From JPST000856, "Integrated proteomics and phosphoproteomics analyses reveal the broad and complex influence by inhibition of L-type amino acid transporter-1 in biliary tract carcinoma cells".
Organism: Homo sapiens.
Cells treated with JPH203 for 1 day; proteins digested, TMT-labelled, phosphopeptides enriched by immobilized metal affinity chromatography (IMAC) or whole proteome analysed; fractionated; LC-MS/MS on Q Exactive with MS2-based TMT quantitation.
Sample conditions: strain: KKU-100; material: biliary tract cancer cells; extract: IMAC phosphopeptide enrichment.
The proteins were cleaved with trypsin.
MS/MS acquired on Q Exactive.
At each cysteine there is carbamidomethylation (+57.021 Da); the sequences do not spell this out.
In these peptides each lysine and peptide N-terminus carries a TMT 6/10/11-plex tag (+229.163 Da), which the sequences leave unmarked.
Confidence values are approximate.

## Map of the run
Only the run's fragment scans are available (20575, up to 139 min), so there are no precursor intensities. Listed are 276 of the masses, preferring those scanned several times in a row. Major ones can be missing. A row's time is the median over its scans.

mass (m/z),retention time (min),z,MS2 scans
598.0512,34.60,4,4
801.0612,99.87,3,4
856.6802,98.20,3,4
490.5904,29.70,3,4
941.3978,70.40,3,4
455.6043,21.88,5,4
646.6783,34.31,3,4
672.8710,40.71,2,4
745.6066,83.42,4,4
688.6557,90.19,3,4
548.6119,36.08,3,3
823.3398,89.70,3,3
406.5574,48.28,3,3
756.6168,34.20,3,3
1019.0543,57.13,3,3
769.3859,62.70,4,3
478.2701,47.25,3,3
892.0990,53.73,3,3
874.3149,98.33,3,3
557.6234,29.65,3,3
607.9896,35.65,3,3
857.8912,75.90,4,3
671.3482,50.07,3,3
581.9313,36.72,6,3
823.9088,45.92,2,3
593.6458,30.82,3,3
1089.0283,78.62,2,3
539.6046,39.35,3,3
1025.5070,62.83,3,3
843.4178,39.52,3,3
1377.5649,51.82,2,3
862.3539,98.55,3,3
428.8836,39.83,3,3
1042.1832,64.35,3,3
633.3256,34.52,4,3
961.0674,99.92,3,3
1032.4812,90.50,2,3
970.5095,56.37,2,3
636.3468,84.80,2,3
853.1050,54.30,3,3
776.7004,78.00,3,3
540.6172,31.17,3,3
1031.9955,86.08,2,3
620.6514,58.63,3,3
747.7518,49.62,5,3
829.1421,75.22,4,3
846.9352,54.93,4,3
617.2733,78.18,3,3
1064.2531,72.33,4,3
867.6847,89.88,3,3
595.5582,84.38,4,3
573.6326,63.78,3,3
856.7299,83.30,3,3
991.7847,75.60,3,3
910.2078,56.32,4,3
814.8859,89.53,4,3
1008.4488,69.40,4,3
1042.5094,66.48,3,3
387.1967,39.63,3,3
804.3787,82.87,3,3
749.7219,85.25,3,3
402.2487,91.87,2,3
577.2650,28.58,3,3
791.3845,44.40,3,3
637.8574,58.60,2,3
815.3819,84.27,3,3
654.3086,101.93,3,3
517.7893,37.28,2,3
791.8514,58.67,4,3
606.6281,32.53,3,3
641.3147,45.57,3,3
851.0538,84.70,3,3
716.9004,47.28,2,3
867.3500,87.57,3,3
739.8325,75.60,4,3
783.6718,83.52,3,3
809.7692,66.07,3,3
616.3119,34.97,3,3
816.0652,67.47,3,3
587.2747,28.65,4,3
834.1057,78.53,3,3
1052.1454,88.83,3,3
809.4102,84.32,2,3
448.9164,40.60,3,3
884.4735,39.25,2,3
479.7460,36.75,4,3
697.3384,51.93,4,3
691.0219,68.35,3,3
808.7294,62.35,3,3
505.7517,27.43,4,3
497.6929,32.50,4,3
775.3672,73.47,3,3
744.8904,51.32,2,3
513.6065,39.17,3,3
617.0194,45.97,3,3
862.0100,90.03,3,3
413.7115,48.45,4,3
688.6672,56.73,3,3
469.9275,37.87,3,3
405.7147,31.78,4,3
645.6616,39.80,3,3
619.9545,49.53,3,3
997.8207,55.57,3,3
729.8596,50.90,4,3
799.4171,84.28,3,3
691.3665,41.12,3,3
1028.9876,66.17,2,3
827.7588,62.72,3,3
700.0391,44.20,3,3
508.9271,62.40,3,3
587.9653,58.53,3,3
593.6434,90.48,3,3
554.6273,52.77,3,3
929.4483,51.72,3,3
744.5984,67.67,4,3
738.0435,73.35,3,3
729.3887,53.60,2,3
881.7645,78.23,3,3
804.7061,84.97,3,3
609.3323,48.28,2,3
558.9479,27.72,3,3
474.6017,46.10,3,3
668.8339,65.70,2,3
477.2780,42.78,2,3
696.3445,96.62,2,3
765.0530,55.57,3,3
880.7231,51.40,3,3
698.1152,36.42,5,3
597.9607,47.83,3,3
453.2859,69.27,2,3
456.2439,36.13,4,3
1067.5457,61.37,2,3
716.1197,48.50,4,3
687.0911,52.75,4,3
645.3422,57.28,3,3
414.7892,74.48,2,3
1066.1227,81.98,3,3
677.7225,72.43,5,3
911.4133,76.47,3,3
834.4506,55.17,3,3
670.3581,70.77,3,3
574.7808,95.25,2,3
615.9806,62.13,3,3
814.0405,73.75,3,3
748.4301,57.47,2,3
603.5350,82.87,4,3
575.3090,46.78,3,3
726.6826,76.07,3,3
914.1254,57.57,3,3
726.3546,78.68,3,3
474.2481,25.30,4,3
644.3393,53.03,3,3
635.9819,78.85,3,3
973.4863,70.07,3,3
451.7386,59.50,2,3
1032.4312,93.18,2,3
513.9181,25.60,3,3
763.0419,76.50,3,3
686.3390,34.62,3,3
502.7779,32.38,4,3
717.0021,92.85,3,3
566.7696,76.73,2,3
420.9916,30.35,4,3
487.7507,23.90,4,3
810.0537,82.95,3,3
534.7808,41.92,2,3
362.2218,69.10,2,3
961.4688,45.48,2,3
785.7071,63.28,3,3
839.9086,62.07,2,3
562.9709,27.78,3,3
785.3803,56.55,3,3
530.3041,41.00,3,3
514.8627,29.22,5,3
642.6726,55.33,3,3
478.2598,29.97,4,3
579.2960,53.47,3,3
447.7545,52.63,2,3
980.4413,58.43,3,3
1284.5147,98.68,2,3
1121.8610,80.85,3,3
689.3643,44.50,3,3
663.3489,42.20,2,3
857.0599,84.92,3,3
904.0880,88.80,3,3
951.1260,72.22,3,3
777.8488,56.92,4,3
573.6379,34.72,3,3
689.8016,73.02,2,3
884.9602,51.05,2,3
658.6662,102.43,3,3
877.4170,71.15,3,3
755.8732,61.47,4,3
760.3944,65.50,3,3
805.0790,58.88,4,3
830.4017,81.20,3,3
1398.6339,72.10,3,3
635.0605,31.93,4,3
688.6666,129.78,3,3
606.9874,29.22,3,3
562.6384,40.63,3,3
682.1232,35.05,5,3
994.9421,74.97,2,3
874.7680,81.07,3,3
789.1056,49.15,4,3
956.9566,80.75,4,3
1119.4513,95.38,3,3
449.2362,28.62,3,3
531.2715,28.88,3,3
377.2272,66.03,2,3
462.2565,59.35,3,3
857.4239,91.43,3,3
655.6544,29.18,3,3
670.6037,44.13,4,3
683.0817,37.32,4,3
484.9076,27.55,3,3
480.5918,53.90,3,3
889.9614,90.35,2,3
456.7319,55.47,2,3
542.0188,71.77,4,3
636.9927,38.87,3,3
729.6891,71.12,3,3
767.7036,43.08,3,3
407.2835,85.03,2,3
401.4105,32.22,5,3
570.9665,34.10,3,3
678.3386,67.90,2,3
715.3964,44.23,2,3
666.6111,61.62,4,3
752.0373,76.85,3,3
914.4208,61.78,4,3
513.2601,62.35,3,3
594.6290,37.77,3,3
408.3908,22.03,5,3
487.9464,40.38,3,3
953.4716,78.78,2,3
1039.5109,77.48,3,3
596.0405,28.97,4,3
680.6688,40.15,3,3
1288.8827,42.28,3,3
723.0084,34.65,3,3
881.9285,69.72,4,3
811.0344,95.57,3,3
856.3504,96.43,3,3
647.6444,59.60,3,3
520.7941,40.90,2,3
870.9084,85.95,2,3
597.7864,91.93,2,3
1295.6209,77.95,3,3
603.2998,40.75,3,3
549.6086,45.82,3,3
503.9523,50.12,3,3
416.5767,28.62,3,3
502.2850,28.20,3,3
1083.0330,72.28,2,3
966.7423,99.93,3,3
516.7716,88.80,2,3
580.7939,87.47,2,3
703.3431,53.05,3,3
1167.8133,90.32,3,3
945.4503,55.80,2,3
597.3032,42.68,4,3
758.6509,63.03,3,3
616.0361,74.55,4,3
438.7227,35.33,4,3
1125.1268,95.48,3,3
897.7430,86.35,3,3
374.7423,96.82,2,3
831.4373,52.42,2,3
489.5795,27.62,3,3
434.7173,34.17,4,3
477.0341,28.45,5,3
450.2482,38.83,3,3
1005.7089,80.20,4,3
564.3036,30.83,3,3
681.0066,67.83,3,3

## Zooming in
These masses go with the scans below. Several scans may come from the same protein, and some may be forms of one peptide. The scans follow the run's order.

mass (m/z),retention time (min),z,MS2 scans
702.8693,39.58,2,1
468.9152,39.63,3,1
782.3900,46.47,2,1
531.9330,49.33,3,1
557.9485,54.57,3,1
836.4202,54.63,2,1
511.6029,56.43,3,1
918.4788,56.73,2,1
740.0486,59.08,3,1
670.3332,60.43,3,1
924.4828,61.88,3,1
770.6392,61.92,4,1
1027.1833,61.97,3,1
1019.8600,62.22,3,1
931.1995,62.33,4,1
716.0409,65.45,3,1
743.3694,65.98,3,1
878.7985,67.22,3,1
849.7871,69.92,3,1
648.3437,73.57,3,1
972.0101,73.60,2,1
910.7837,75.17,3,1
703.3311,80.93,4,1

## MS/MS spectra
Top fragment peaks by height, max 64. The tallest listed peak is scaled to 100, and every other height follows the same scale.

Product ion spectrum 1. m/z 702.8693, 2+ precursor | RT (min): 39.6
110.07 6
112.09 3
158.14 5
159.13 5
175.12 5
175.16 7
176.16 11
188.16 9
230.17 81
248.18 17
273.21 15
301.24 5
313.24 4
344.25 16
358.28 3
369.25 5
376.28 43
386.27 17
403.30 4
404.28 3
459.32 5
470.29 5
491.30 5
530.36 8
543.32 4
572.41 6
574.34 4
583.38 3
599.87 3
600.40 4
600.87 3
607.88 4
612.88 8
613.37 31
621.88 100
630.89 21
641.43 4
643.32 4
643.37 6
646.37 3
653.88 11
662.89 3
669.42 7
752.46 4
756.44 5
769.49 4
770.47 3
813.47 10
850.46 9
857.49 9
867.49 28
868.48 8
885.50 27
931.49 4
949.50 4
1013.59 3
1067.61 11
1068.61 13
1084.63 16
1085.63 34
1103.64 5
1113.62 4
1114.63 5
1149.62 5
Peptide call: RTLS[Phospho]M[Oxidation]DK 99%
From: ATP-dependent 6-phosphofructokinase, liver type (PFKL, P17858)
Identified fragments:
- tag ion, 230.17
- y1, 376.28
- b1, 386.27
- p-H3PO4++, 653.88
- b4-H3PO4, 669.42
- a3, 572.41
- a2, 459.32
- b2-NH3, 470.29
- y2, 491.30
- y3-CH4SO, 574.34
- b3, 600.40
- b6-H3PO4, 931.49
- b3-NH3, 583.38
- Imm-R-NH3, 112.09
- a1, 358.28

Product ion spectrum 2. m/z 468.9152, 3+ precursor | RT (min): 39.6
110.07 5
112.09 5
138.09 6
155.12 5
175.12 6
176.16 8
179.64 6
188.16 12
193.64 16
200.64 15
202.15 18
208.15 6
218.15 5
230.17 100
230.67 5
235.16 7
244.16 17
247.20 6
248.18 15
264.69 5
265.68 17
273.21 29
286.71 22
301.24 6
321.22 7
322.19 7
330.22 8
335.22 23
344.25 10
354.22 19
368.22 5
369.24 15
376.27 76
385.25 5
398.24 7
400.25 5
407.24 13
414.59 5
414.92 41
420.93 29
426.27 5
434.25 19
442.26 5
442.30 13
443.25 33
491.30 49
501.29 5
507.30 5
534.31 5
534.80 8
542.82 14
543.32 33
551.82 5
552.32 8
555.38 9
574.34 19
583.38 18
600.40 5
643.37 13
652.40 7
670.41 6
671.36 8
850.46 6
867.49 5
The same neutral mass as scan 1, at another charge and at about the same time. Shared peaks include scan 1's b3, y1 and y2.
Peptide call: RTLS[Phospho]M[Oxidation]DK 98%
From: ATP-dependent 6-phosphofructokinase, liver type (PFKL, P17858)
Identified fragments:
- tag ion, 230.17
- y1, 376.27
- y2, 491.30
- b4-H3PO4++, 335.22
- y3-CH4SO, 574.34
- b3-NH3, 583.38
- b2++, 244.16
- b1++, 193.64
- b2-H2O++, 235.16
- Imm-R-NH3, 112.09
- b3, 600.40

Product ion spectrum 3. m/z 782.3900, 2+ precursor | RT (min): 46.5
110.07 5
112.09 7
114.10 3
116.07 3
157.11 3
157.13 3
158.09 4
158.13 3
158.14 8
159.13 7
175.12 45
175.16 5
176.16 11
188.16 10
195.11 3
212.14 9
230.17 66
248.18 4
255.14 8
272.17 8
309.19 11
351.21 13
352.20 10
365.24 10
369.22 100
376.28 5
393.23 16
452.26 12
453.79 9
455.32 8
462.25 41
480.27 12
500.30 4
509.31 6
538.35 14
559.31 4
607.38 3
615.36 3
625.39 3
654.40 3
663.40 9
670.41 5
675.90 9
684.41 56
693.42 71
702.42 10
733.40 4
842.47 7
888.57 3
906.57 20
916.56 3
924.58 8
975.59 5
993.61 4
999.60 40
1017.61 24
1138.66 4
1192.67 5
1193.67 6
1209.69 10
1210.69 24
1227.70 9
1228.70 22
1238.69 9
Peptide call: YS[Phospho]PKT[Phospho]PPR 99%
From: E3 SUMO-protein ligase RanBP2 (RANBP2, P49792) (or a close relative)
Identified fragments:
- y3, 369.22
- tag ion, 230.17
- y1, 175.12
- b2-H3PO4, 462.25
- y6-H3PO4, 906.57
- b1, 393.23
- y3-H2O, 351.21
- y4-H3PO4, 452.26
- y3-NH3, 352.20
- a1, 365.24
- y6-H3PO4++, 453.79
- y2, 272.17
- y2-NH3, 255.14
- Imm-R-NH3, 112.09
- b3-H3PO4, 559.31
- y1-NH3, 158.09
- p-H3PO4++, 733.40
- y1-H2O, 157.11
- b4-H3PO4, 916.56

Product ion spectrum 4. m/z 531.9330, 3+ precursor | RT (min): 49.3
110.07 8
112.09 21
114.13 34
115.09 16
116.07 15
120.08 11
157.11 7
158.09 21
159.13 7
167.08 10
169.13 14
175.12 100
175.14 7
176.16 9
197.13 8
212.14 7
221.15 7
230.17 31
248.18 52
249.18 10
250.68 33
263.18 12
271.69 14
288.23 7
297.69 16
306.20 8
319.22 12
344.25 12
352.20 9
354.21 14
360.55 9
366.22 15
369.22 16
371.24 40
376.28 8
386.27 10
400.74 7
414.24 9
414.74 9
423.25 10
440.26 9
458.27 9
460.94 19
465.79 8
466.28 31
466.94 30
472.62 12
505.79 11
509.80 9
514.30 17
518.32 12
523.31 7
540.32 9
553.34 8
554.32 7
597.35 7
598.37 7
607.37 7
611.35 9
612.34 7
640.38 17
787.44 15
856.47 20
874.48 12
Peptide call: RRS[Phospho]FSIS[Phospho]PVR 98%
From: Protein SON (SON, P18583)
Identified fragments:
- y1, 175.12
- y3, 371.24
- tag ion, 230.17
- Imm-R-NH3, 112.09
- y1-NH3, 158.09
- y6-H3PO4, 640.38
- y7-H3PO4, 787.44
- y3-NH3, 354.21
- b2++, 271.69
- b2-NH3++, 263.18
- Imm-F, 120.08
- b1, 386.27
- b5-H3PO4++, 423.25
- y4-H3PO4, 440.26
- y5-H3PO4, 553.34
- b3-H3PO4++, 306.20
- y1-H2O, 157.11

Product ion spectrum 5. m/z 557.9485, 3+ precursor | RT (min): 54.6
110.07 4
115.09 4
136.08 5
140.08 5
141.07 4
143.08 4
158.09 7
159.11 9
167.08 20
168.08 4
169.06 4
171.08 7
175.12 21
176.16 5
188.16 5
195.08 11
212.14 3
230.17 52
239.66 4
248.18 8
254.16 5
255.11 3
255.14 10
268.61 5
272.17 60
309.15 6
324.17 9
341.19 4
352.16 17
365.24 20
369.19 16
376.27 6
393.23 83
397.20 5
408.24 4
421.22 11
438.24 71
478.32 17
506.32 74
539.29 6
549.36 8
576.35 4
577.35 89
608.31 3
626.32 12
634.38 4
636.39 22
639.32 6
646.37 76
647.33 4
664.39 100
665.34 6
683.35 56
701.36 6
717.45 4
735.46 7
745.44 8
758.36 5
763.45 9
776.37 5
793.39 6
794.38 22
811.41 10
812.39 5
Peptide call: YIASVQGSTPS[Phospho]PR 99%
From: E3 SUMO-protein ligase RanBP2 (RANBP2, P49792)
Identified fragments:
- b4, 664.39
- b3, 577.35
- b1, 393.23
- b4-H2O, 646.37
- b2, 506.32
- y4-H3PO4, 438.24
- y2, 272.17
- y7-H3PO4, 683.35
- tag ion, 230.17
- a4, 636.39
- y1, 175.12
- a1, 365.24
- a2, 478.32
- y6-H3PO4, 626.32
- y2-NH3, 255.14
- y8-H3PO4, 811.41
- b5, 763.45
- a3, 549.36
- b5-H2O, 745.44
- y1-NH3, 158.09
- a5, 735.46
- y5-H3PO4, 539.29
- y4++, 268.61
- y2-H2O, 254.16
- Imm-Y, 136.08
- y3-H3PO4, 341.19

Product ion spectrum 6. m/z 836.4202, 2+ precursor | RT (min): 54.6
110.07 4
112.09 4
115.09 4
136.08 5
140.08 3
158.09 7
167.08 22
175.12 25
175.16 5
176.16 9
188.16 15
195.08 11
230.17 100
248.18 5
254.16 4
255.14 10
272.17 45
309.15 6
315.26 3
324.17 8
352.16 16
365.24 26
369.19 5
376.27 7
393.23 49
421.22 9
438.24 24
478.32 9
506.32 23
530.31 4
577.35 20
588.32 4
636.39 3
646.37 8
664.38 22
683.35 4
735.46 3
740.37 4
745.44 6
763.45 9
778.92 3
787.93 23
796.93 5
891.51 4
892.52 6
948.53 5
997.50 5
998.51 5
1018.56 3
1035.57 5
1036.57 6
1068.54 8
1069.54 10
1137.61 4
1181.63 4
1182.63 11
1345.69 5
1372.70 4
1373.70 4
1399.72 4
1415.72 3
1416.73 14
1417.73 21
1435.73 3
The same neutral mass as scan 5, in a different charge state and at about the same time. Recurring here: that scan's b1, b2, b3, b4, b5, y1 and y2.
Peptide call: YIASVQGSTPS[Phospho]PR 98%
From: E3 SUMO-protein ligase RanBP2 (RANBP2, P49792)
Identified fragments:
- tag ion, 230.17
- b1, 393.23
- y2, 272.17
- a1, 365.24
- y1, 175.12
- y4-H3PO4, 438.24
- b2, 506.32
- b4, 664.38
- b3, 577.35
- y11-H3PO4 iso1, 1069.54
- y2-NH3, 255.14
- a2, 478.32
- b5, 763.45
- y11-H3PO4, 1068.54
- b4-H2O, 646.37
- y1-NH3, 158.09
- b8 iso1, 1036.57
- b5-H2O, 745.44
- Imm-Y, 136.08
- y10-H3PO4 iso1, 998.51
- b7, 948.53
- b8, 1035.57
- y10-H3PO4, 997.50
- Imm-R-NH3, 112.09
- y12-H3PO4, 1181.63
- y7-H3PO4, 683.35
- b6, 891.51
- y2-H2O, 254.16
- a5, 735.46
- a4, 636.39

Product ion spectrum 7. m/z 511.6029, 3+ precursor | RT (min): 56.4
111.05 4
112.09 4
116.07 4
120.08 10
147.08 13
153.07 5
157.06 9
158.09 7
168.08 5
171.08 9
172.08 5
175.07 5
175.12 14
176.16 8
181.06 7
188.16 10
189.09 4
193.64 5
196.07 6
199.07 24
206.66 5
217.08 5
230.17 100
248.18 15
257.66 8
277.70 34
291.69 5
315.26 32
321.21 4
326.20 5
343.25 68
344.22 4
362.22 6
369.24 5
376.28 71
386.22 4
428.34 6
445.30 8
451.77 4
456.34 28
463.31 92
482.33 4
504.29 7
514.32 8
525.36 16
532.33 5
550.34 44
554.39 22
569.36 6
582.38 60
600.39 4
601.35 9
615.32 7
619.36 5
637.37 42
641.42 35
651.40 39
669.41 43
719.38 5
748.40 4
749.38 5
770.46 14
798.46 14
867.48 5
Peptide call: LLS[Phospho]GSESSSK 95%
From: Protein FAM133B (FAM133B, Q5BKY9)
Identified fragments:
- tag ion, 230.17
- y2, 463.31
- y1, 376.28
- b1, 343.25
- b4-H3PO4, 582.38
- y3, 550.34
- b5-H3PO4, 669.41
- y4, 637.37
- a1, 315.26
- b2, 456.34
- internal SE-H2O, 199.07
- b3-H3PO4, 525.36
- b6-H3PO4, 798.46
- internal SS-CO, 147.08
- internal SS-H2O, 157.06
- y2-H2O, 445.30
- a2, 428.34
- internal SE, 217.08
- internal SS, 175.07
- b5-H2O, 749.38
- y4-H2O, 619.36
- y3-H2O, 532.33
- y5-H2O, 748.40
- internal SE-CO, 189.09

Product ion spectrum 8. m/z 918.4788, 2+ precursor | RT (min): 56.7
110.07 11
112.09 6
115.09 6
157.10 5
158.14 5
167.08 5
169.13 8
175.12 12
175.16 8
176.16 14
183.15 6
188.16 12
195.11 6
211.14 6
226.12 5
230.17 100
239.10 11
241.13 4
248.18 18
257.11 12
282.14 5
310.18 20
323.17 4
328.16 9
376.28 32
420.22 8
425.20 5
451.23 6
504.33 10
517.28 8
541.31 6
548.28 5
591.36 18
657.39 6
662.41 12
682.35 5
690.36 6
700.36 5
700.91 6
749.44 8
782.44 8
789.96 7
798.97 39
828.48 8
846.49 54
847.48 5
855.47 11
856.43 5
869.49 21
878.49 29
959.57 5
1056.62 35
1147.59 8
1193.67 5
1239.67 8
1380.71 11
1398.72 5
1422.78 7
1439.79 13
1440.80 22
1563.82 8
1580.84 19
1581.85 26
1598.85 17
Peptide call: not identified

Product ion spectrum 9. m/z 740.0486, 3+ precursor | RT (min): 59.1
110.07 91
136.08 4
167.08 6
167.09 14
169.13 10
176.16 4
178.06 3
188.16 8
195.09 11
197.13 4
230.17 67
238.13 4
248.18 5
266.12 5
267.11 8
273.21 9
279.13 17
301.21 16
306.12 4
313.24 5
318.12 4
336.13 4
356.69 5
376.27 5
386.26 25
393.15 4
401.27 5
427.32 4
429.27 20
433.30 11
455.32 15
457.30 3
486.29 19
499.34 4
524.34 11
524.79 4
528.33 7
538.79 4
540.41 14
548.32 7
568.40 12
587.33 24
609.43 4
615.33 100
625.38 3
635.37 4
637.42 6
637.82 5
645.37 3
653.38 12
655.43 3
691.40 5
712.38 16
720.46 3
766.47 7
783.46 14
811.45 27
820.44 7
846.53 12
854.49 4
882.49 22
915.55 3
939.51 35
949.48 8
Peptide call: AQGEPVAGHES[Phospho]PKIPY 99%
From: Protein transport protein Sec31A (SEC31A, O94979)
Identified fragments:
- b4, 615.33
- Imm-H, 110.07
- tag ion, 230.17
- b8, 939.51
- b6, 811.45
- a4, 587.33
- b7, 882.49
- b2, 429.27
- b3, 486.29
- y2, 279.13
- b1, 301.21
- b5, 712.38
- internal PK, 455.32
- internal GH-CO, 167.09
- a6, 783.46
- y5, 846.53
- internal PKI, 568.40
- internal GH, 195.09
- internal PV-CO, 169.13
- a1, 273.21
- internal HE, 267.11
- internal AGH, 266.12
- a2, 401.27
- b11-H3PO4++, 637.82
- internal PV, 197.13
- a7, 854.49
- Imm-Y, 136.08
- internal PK-CO, 427.32
- b9++, 538.79
- y6-H3PO4, 915.55

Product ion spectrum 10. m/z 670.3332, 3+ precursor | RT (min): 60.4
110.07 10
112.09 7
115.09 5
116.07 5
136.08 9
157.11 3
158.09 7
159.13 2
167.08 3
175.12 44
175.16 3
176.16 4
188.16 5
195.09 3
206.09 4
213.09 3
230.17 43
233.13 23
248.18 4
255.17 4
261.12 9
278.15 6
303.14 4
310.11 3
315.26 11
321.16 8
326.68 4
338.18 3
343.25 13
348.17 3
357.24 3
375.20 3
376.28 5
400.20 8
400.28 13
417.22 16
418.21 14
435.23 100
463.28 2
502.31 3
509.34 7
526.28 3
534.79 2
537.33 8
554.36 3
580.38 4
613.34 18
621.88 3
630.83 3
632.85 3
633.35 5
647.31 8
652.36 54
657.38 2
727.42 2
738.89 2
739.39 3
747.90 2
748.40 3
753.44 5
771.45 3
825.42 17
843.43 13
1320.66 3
Peptide call: LGHDPYRLT[Phospho]PDPYR 99%
From: Protein SON (SON, P18583)
Identified fragments:
- y3, 435.23
- b4, 652.36
- y1, 175.12
- tag ion, 230.17
- internal PY-CO, 233.13
- y3-H2O, 417.22
- y3-NH3, 418.21
- b2, 400.28
- y7-H3PO4, 843.43
- b1, 343.25
- a1, 315.26
- Imm-H, 110.07
- internal PY, 261.12
- Imm-Y, 136.08
- y2-NH3, 321.16
- b3, 537.33
- y5, 647.31
- a3, 509.34
- y1-NH3, 158.09
- Imm-R-NH3, 112.09
- b4++, 326.68
- internal GH, 195.09
- b11-H3PO4++ iso1, 739.39
- b9-H3PO4++, 632.85
- internal GHD, 310.11
- y2, 338.18
- y1-H2O, 157.11
- b7-NH3++, 526.28
- internal DP, 213.09
- b11-H3PO4++, 738.89
- b7++, 534.79

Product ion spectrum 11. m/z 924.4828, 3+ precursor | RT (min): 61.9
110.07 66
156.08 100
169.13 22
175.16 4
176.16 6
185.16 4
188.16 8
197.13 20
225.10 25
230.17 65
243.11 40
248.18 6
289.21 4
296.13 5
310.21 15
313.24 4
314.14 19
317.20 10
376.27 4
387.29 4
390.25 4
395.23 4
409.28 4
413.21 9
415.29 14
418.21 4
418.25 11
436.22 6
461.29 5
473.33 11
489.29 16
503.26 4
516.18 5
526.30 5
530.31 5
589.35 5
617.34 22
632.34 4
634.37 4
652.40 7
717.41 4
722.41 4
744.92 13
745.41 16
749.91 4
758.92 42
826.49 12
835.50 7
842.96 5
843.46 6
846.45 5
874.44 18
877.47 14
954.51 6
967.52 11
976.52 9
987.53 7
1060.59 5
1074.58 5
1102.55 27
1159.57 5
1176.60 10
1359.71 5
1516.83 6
Peptide call: STAQQELDGKPAS[Phospho]PTPVIVASH 85%; alternatively STAQQELDGKPASPT[Phospho]PVIVASH 15%
Localization is not certain.
From: Coatomer subunit beta' (COPB2, P35606)
Identified fragments under the best match:
- y1, 156.08
- Imm-H, 110.07
- tag ion, 230.17
- b10++, 758.92
- y2, 243.11
- b8, 1102.55
- y2-H2O, 225.10
- b4, 617.34
- internal PV-CO, 169.13
- internal PV, 197.13
- y3, 314.14
- b6, 874.44
- b3, 489.29
- b5, 745.41
- internal PVI, 310.21
- b13-H3PO4++, 877.47
- internal GK, 415.29
- b2, 418.25
- b1, 317.20
- y4, 413.21
- b15-H3PO4++, 976.52
- b7, 987.53
- b12++ iso1, 843.46
- b10, 1516.83
- b12++, 842.96
- y3-H2O, 296.13
- a3, 461.29
- internal DGK, 530.31
- b17-H3PO4++, 1074.58
- a4, 589.35
- a6, 846.45
- b9, 1159.57
- y5, 526.30
- b10-H2O++, 749.91
- a2, 390.25
- a1, 289.21
- a5, 717.41
- internal PVIV, 409.28
- internal GK-CO, 387.29
- y7, 722.41
- internal PTPV, 395.23

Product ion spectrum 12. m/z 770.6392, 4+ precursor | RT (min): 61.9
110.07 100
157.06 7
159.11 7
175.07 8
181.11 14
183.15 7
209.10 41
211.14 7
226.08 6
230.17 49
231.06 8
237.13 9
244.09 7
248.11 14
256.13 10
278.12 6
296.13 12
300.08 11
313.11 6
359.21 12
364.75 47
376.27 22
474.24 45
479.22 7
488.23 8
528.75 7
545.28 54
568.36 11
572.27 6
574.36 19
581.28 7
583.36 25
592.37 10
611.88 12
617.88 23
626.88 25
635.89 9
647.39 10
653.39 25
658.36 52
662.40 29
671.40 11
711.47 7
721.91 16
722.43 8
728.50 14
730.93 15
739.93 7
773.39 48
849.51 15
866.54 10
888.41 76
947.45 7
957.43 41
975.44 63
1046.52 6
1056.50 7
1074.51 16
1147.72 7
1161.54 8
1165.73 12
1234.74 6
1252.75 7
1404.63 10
Peptide call: EDALDDSVSSSSVHAS[Phospho]PLASSPVRK 80%; alternatively EDALDDSVSSSSVHASPLASS[Phospho]PVRK 15%
Localization is not certain.
From: E3 SUMO-protein ligase RanBP2 (RANBP2, P49792) (or a close relative)
Identified fragments under the best match:
- Imm-H, 110.07
- b6, 888.41
- b7, 975.44
- b3, 545.28
- b4, 658.36
- tag ion, 230.17
- b5, 773.39
- y4++, 364.75
- b2, 474.24
- b7-H2O, 957.43
- internal HA, 209.10
- y11-H3PO4++, 662.40
- y10-H3PO4++, 626.88
- y9-H2O++, 583.36
- y1, 376.27
- b8, 1074.51
- y12-H3PO4++, 730.93
- internal HA-CO, 181.11
- y4, 728.50
- b1, 359.21
- y9-H2O, 1165.73
- y9++, 592.37
- b12-H2O, 1404.63
- internal VH, 237.13
- internal DD, 231.06
- internal SS, 175.07
- b9, 1161.54
- b8-H2O, 1056.50
- y4-NH3, 711.47
- internal PL, 211.14
- a7, 947.45
- internal SS-H2O, 157.06
- y10-H3PO4, 1252.75
- internal PL-CO, 183.15
- a8, 1046.52

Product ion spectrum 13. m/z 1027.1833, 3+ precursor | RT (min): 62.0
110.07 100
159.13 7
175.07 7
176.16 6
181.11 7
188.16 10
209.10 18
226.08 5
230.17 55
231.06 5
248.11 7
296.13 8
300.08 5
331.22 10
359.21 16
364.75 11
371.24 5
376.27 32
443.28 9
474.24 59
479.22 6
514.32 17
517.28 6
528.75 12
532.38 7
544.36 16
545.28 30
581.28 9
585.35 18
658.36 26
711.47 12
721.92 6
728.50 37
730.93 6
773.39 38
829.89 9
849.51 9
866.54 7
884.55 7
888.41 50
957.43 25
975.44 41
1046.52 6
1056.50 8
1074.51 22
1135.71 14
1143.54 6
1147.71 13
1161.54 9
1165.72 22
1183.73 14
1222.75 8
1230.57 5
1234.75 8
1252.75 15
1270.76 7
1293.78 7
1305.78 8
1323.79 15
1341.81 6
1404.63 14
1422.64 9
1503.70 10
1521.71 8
Peptide call: EDALDDSVSSSSVHAS[Phospho]PLASSPVRK 55%; alternatively EDALDDSVSSSSVHASPLASS[Phospho]PVRK 40%
Localization is not certain.
From: E3 SUMO-protein ligase RanBP2 (RANBP2, P49792) (or a close relative)
Identified fragments under the best match:
- Imm-H, 110.07
- b2, 474.24
- tag ion, 230.17
- b6, 888.41
- b7, 975.44
- b5, 773.39
- y4, 728.50
- y1, 376.27
- b3, 545.28
- b4, 658.36
- b7-H2O, 957.43
- b8, 1074.51
- y9-H2O, 1165.72
- internal HA, 209.10
- b1, 359.21
- y10-H3PO4, 1252.75
- y11-H3PO4, 1323.79
- y9, 1183.73
- b12-H2O, 1404.63
- y4-NH3, 711.47
- y4++, 364.75
- a1, 331.22
- b13-H2O, 1503.70
- b14++, 829.89
- b9, 1161.54
- b12, 1422.64
- b8-H2O, 1056.50
- b13, 1521.71
- internal SS, 175.07
- y6-H2O, 884.55
- y2, 532.38
- internal HA-CO, 181.11
- a8, 1046.52
- a3, 517.28
- b9-H2O, 1143.54
- y12-H3PO4++, 730.93
- internal DD, 231.06
- b10-H2O, 1230.57

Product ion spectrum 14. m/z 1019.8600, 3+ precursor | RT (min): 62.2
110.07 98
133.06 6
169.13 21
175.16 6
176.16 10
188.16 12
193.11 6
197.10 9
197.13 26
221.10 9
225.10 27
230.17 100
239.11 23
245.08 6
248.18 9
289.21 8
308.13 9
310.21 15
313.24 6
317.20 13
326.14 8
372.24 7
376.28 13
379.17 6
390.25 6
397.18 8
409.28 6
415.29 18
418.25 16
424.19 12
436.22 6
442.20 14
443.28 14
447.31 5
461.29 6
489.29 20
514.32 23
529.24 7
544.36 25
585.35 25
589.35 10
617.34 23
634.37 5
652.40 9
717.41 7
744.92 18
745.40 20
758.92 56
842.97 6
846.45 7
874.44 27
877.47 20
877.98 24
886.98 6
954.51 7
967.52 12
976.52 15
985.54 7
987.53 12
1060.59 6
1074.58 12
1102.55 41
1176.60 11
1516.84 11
Compared with scan 11, the neutral mass is about 286.13 Da heavier. The peaks in common include scan 11's b4, b5, b6, b7, b8, b10, b10++ and b12++. Moved by the same mass: scan 11's y1 to 442.20 (y4 here), y2 to 529.24 (y5 here).
Peptide call: STAQQELDGKPAS[Phospho]PTPVIVASHTAN 85%; alternatively STAQQELDGKPASPT[Phospho]PVIVASHTAN 15%
Localization is not certain.
From: Coatomer subunit beta' (COPB2, P35606)
Identified fragments under the best match:
- tag ion, 230.17
- Imm-H, 110.07
- b10++, 758.92
- b8, 1102.55
- internal SH, 225.10
- b6, 874.44
- internal PV, 197.13
- b13-H3PO4++ iso1, 877.98
- b4, 617.34
- internal HT, 239.11
- internal PV-CO, 169.13
- b3, 489.29
- b13-H3PO4++, 877.47
- b5, 745.40
- internal GK, 415.29
- b2, 418.25
- internal PVI, 310.21
- b15-H3PO4++, 976.52
- y4, 442.20
- b1, 317.20
- b7, 987.53
- y4-H2O, 424.19
- b17-H3PO4++, 1074.58
- b10, 1516.84
- a4, 589.35
- internal SH-CO, 197.10
- internal HT-H2O, 221.10
- internal SHT-H2O, 308.13
- internal ASHT, 397.18
- a1, 289.21
- internal SHT, 326.14
- a5, 717.41
- a6, 846.45
- y5, 529.24
- y1, 133.06
- a3, 461.29
- b12++, 842.97
- a2, 390.25
- internal PVIV, 409.28

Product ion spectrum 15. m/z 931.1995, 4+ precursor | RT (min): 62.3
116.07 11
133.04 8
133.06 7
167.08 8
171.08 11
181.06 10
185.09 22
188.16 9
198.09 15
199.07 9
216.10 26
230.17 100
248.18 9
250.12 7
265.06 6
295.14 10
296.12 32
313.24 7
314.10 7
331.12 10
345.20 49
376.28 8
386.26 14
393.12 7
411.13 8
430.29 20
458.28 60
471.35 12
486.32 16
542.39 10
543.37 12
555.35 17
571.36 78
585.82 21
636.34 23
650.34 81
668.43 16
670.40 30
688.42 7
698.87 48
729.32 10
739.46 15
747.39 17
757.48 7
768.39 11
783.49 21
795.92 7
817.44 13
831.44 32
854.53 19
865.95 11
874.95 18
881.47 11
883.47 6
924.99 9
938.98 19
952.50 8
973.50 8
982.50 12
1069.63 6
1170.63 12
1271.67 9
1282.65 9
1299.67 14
Peptide call: DLLPSGSRDEPPPASQSTSQDCSQALKQS[Phospho]P 99%
From: Transport and Golgi organization protein 1 homolog (MIA3, Q5JRA6)
Identified fragments:
- tag ion, 230.17
- b10++, 650.34
- b3, 571.36
- b2, 458.28
- b1, 345.20
- b11++, 698.87
- b14++, 831.44
- y4-H3PO4, 670.40
- internal SQ, 216.10
- y2-H3PO4, 185.09
- b9++, 585.82
- y5-H3PO4, 783.49
- a2, 430.29
- y6-H3PO4, 854.53
- b16++, 938.98
- b15++, 874.95
- b12++, 747.39
- internal KQ, 486.32
- internal SQ-H2O, 198.09
- b10, 1299.67
- a3, 543.37
- b9, 1170.63
- b17++, 982.50
- internal LK, 471.35
- y5, 881.47
- b15-H2O++, 865.95
- y1, 116.07
- y4, 768.39
- internal ALK, 542.39
- internal SQD, 331.12
- a10, 1271.67
- b10-NH3, 1282.65
- b17-H2O++, 973.50
- Imm-C(cam), 133.04
- y3, 411.13
- y6, 952.50
- y3-H2O, 393.12
- b13++, 795.92
- y2-H2O, 265.06
- y8-H3PO4, 1069.63

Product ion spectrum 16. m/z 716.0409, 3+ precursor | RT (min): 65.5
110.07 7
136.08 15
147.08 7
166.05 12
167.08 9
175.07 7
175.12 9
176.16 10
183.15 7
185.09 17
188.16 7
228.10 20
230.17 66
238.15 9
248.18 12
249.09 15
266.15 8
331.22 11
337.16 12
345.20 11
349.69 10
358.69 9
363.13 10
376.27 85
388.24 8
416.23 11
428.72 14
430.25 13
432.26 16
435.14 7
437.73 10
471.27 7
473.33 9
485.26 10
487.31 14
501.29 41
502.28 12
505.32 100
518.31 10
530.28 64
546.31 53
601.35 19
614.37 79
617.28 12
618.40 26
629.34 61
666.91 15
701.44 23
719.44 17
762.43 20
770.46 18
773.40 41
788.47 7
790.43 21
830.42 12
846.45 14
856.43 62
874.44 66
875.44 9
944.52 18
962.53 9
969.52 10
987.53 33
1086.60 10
Peptide call: DANVSGTLVSSS[Phospho]TLEK 35%; alternatively DANVSGTLVS[Phospho]SSTLEK 30%; alternatively DANVSGTLVSS[Phospho]STLEK 25%; alternatively DANVSGTLVSSST[Phospho]LEK 10%
Localization is not certain.
From: PRKC apoptosis WT1 regulator protein (PAWR, Q96IZ0)
Identified fragments under the best match:
- y2, 505.32
- y1, 376.27
- tag ion, 230.17
- b7, 874.44
- b3, 530.28
- b7-H2O, 856.43
- b4, 629.34
- b6, 773.40
- b8, 987.53
- y3, 618.40
- y4-H2O, 701.44
- a4, 601.35
- y4, 719.44
- a7, 846.45
- y2-H2O, 487.31
- a3, 502.28
- b1, 345.20
- b2, 416.23
- b8-H2O, 969.52
- b9, 1086.60
- y7-H3PO4, 962.53
- a2, 388.24
- internal SS, 175.07
- y5-H3PO4, 788.47
- internal SS-CO, 147.08

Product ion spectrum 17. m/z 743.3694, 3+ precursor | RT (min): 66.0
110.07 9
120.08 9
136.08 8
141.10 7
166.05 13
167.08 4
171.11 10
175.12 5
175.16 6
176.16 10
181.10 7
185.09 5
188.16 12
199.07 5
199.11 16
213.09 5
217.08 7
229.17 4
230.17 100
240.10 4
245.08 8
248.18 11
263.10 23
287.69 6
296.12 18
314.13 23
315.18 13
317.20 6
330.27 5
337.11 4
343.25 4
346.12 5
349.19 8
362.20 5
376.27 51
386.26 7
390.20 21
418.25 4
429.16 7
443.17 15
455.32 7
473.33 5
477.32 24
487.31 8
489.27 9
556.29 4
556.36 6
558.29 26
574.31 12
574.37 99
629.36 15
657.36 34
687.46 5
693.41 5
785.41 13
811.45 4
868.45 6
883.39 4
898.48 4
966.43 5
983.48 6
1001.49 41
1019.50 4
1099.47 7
Peptide call: CVS[Phospho]VQTDPTDEIPTK 99%
From: Protein SON (SON, P18583)
Identified fragments:
- tag ion, 230.17
- y3, 574.37
- y1, 376.27
- b7-H3PO4, 1001.49
- b4-H3PO4, 657.36
- b3-H3PO4, 558.29
- y2, 477.32
- internal TDP, 314.13
- b1, 390.20
- internal TDP-H2O, 296.12
- internal PT, 199.11
- internal PTDE, 443.17
- b5-H3PO4, 785.41
- internal PT-CO, 171.11
- b2, 489.27
- internal DE, 245.08
- b7, 1099.47
- internal DPTD, 429.16
- internal TD, 217.08
- internal PT-H2O, 181.10
- y3++, 287.69
- y3-H2O, 556.36
- y4, 687.46
- a1, 362.20
- internal TDE, 346.12
- internal TD-H2O, 199.07
- internal DP, 213.09
- b6-H2O, 966.43
- internal DP-CO, 185.09
- b5, 883.39

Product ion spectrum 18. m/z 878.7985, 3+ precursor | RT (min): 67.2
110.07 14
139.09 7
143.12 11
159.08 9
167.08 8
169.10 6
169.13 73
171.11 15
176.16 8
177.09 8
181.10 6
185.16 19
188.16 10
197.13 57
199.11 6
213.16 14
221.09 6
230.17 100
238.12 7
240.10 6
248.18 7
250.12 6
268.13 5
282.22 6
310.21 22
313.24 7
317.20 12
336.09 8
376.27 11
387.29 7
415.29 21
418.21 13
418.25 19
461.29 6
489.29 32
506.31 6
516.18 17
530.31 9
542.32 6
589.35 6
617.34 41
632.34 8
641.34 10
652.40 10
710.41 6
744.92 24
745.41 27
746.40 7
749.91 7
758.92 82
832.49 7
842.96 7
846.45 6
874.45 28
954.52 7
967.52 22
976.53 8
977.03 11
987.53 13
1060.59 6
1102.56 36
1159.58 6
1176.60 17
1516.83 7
Compared with scan 11, the neutral mass is about 137.05 Da lighter. The peaks in common include scan 11's b4, b6, b7, b8, b9, b10, b10++ and b12++. Shifted by that mass: scan 11's y3 to 177.09 (y2 here).
Peptide call: STAQQELDGKPAS[Phospho]PTPVIVAS 60%; alternatively STAQQELDGKPASPT[Phospho]PVIVAS 40%
Localization is not certain.
From: Coatomer subunit beta' (COPB2, P35606)
Identified fragments under the best match:
- tag ion, 230.17
- b10++, 758.92
- b4, 617.34
- b8, 1102.56
- b3, 489.29
- b6, 874.45
- internal PVI, 310.21
- b2, 418.25
- b7, 987.53
- b1, 317.20
- b15-H3PO4++ iso1, 977.03
- y2-H2O, 159.08
- internal DGK, 530.31
- y2, 177.09
- internal PAS[Phospho], 336.09
- b15-H3PO4++, 976.53
- b10, 1516.83
- b12++, 842.96
- b10-H2O++, 749.91
- a6, 846.45
- a4, 589.35
- a3, 461.29
- b9, 1159.58

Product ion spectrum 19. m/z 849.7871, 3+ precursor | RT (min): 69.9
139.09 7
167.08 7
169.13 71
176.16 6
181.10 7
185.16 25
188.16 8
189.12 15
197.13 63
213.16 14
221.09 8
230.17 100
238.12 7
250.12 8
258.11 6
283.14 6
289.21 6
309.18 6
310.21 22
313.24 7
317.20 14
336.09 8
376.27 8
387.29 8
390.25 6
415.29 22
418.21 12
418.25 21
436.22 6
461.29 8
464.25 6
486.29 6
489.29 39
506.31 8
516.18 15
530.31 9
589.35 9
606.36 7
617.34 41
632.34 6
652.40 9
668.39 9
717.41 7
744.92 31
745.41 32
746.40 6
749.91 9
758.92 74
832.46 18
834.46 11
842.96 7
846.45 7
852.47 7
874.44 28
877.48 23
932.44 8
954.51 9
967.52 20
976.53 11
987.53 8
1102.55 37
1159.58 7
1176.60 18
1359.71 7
Relative to scan 11, this peptide measures about 224.09 Da lighter. Recurring here: scan 11's b3, b4, b6, b7, b8, b9, b10++ and b12++. Moved by the same mass: scan 11's y4 to 189.12 (y2 here).
Peptide call: STAQQELDGKPAS[Phospho]PTPVIVA 95%
From: Coatomer subunit beta' (COPB2, P35606)
Identified fragments:
- tag ion, 230.17
- b10++, 758.92
- b4, 617.34
- b3, 489.29
- b8, 1102.55
- b6, 874.44
- b13-H3PO4++, 877.48
- internal PVI, 310.21
- b2, 418.25
- y2, 189.12
- b1, 317.20
- b15-H3PO4++, 976.53
- a4, 589.35
- internal DGK, 530.31
- b10-H2O++, 749.91
- internal PAS[Phospho], 336.09
- b7, 987.53
- a3, 461.29
- b12++, 842.96
- a6, 846.45
- b9, 1159.58
- a1, 289.21
- a2, 390.25

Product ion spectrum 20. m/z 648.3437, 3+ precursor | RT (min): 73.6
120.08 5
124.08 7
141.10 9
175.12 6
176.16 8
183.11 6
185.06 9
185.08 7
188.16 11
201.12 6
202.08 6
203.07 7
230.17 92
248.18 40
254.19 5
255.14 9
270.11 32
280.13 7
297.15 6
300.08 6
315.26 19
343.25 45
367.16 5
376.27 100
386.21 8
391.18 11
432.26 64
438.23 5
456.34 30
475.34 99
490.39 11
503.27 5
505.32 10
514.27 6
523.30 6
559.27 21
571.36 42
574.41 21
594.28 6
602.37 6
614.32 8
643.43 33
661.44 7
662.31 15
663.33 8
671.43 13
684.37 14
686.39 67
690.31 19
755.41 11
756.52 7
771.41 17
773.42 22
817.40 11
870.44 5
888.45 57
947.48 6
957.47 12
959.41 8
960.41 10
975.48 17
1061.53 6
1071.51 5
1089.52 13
Peptide call: IIDDSDSNLS[Phospho]VVK 60%; alternatively ILDDSDSNLS[Phospho]VVK 35%
The sequence fits with Ile and with Leu.
From: E3 SUMO-protein ligase RanBP2 (RANBP2, P49792) (or a close relative)
Identified fragments under the best match:
- y1, 376.27
- y2, 475.34
- tag ion, 230.17
- b4, 686.39
- b6, 888.45
- b1, 343.25
- b3, 571.36
- y4-H3PO4, 643.43
- b2, 456.34
- b5, 773.42
- y3, 574.41
- a1, 315.26
- b7, 975.48
- b8, 1089.52
- b7-H2O, 957.47
- b5-H2O, 755.41
- internal DS-H2O, 185.06
- y5-H3PO4, 756.52
- internal DS, 203.07
- internal SN, 202.08
- a7, 947.48
- a8, 1061.53
- b6-H2O, 870.44
- b8-H2O, 1071.51

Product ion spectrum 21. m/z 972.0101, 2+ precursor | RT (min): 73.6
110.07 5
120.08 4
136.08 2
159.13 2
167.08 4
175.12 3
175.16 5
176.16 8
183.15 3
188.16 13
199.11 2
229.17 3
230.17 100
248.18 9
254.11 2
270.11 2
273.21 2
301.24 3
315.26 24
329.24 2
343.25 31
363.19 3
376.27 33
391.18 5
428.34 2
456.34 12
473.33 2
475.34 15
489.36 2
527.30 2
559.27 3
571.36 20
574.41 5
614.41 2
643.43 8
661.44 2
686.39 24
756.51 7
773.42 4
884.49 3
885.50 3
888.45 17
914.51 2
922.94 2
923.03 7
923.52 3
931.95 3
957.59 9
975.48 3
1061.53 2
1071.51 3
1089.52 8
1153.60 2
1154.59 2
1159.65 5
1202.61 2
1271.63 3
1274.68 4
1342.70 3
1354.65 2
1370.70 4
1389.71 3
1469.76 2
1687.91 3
Peptide call: IIDDSDSNLS[Phospho]VVK 60%; alternatively ILDDSDSNLS[Phospho]VVK 35%
The sequence fits with Ile and with Leu.
From: E3 SUMO-protein ligase RanBP2 (RANBP2, P49792) (or a close relative)
Identified fragments under the best match:
- tag ion, 230.17
- y1, 376.27
- b1, 343.25
- a1, 315.26
- b4, 686.39
- b3, 571.36
- b6, 888.45
- y2, 475.34
- b2, 456.34
- y7-H3PO4, 957.59
- y4-H3PO4, 643.43
- b8, 1089.52
- y5-H3PO4, 756.51
- y9-H3PO4, 1159.65
- y3, 574.41
- b5, 773.42
- b11-H3PO4, 1370.70
- y10-H3PO4, 1274.68
- b7, 975.48
- b10-H3PO4, 1271.63
- b8-H2O, 1071.51
- y11-H3PO4, 1389.71
- b12-H3PO4, 1469.76
- b9, 1202.61
- a2, 428.34
- a8, 1061.53

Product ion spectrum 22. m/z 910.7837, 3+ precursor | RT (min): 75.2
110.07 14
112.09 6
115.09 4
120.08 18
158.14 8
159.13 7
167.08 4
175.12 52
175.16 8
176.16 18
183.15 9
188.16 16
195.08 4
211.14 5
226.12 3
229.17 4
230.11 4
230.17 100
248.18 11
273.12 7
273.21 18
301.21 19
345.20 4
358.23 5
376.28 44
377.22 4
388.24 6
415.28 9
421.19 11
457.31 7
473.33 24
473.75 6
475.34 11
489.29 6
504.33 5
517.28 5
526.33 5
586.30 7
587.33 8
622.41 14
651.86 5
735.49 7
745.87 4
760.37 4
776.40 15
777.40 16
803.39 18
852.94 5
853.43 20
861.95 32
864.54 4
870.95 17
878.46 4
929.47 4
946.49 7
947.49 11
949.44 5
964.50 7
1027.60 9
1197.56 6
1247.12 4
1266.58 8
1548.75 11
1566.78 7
Peptide call: ASES[Phospho]SSEEKDDYEIFVK 60%; alternatively ASESS[Phospho]SEEKDDYEIFVK 20%; alternatively ASESSS[Phospho]EEKDDYEIFVK 15%
Localization is not certain.
From: Protein SON (SON, P18583)
Identified fragments under the best match:
- tag ion, 230.17
- y1, 376.28
- b1, 301.21
- a1, 273.21
- b11-H3PO4++, 803.39
- Imm-F, 120.08
- y3, 622.41
- y2, 475.34
- y6, 1027.60
- b4-H3PO4, 586.30
- y4, 735.49
- b2, 388.24
- a3, 489.29
- b3, 517.28
- b13-H3PO4++, 949.44
- b10-H3PO4++, 745.87
- b6-H3PO4, 760.37
- y5, 864.54

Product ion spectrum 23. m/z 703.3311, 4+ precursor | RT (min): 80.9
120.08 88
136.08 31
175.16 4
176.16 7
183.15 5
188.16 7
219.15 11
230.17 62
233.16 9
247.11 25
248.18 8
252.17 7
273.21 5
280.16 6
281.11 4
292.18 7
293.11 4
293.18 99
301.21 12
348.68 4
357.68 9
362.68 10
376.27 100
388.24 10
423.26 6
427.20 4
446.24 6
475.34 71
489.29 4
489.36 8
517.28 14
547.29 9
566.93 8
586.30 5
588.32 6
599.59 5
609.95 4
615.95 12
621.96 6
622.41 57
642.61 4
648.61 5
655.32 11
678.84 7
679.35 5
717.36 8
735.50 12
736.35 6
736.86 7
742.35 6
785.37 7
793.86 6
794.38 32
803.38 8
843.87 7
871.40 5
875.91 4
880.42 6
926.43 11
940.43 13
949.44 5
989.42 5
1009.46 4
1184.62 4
Peptide call: ASES[Phospho]SSEEKDDY[Phospho]EIFVK 35%; alternatively ASESS[Phospho]SEEKDDY[Phospho]EIFVK 20%; alternatively ASESSS[Phospho]EEKDDY[Phospho]EIFVK 20%; alternatively ASES[Phospho]SS[Phospho]EEKDDYEIFVK 10%
Localization is not certain.
From: Protein SON (SON, P18583)
Identified fragments under the best match:
- y1, 376.27
- Imm-F, 120.08
- y2, 475.34
- tag ion, 230.17
- y3, 622.41
- Imm-Y, 136.08
- b3, 517.28
- y4, 735.50
- b1, 301.21
- b2, 388.24
- b11-H3PO4++, 803.38
- internal EKDD, 717.36
- p-H3PO4++++, 678.84
- b11-NH3++, 843.87
- internal KDD, 588.32
- a1, 273.21
- b13-H3PO4++, 989.42
- b4-H3PO4, 586.30
- a3, 489.29

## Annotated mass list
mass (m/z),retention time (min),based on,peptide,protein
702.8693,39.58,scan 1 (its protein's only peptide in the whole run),RTLS[Phospho]M[Oxidation]DK,PFKL (rests on one peptide)
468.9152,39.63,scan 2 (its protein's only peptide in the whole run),RTLS[Phospho]M[Oxidation]DK,PFKL (rests on one peptide)
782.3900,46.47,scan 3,YS[Phospho]PKT[Phospho]PPR,RANBP2 (or a close relative)
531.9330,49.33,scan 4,RRS[Phospho]FSIS[Phospho]PVR,SON
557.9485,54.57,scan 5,YIASVQGSTPS[Phospho]PR,RANBP2
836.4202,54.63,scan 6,YIASVQGSTPS[Phospho]PR,RANBP2
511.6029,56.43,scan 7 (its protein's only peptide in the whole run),LLS[Phospho]GSESSSK,FAM133B (rests on one peptide)
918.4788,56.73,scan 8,unlabelled,-
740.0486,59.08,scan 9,AQGEPVAGHES[Phospho]PKIPY,SEC31A
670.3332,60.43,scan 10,LGHDPYRLT[Phospho]PDPYR,SON
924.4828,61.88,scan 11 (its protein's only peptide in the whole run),STAQQELDGKPAS[Phospho]PTPVIVASH (site uncertain),COPB2 (rests on one peptide)
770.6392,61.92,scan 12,EDALDDSVSSSSVHAS[Phospho]PLASSPVRK (site uncertain),RANBP2 (or a close relative)
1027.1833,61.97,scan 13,EDALDDSVSSSSVHAS[Phospho]PLASSPVRK (site uncertain),RANBP2 (or a close relative)
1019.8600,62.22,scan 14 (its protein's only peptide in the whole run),STAQQELDGKPAS[Phospho]PTPVIVASHTAN (site uncertain),COPB2 (rests on one peptide)
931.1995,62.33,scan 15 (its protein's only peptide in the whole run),DLLPSGSRDEPPPASQSTSQDCSQALKQS[Phospho]P,MIA3 (rests on one peptide)
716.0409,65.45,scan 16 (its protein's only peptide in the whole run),DANVSGTLVSSS[Phospho]TLEK (site uncertain),PAWR (rests on one peptide)
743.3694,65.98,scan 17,CVS[Phospho]VQTDPTDEIPTK,SON
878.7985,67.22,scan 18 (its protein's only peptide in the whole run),STAQQELDGKPAS[Phospho]PTPVIVAS (site uncertain),COPB2 (rests on one peptide)
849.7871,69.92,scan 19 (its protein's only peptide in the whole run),STAQQELDGKPAS[Phospho]PTPVIVA,COPB2 (rests on one peptide)
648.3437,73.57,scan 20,IIDDSDSNLS[Phospho]VVK (I or L uncertain),RANBP2 (or a close relative)
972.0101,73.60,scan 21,IIDDSDSNLS[Phospho]VVK (I or L uncertain),RANBP2 (or a close relative)
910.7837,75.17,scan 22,ASES[Phospho]SSEEKDDYEIFVK (site uncertain),SON
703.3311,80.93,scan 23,ASES[Phospho]SSEEKDDY[Phospho]EIFVK (site uncertain),SON

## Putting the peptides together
- Scans 3, 5, 6, 12, 13, 20 and 21: 4 peptides of E3 SUMO-protein ligase RanBP2 (RANBP2, P49792). These scans cover residues 11-23, 721-733, 795-802 and 2231-2255 of its 3224 residues. 3 of the peptides could also come from a close relative.
- Scans 4, 10, 17, 22 and 23: 4 peptides of Protein SON (SON, P18583). These scans cover residues 92-106, 951-964, 1779-1795 and 2007-2016 of its 2426 residues.
- Scans 11, 14, 18 and 19: 4 peptides of Coatomer subunit beta' (COPB2, P35606). These scans cover residues 847-871 of its 906 residues.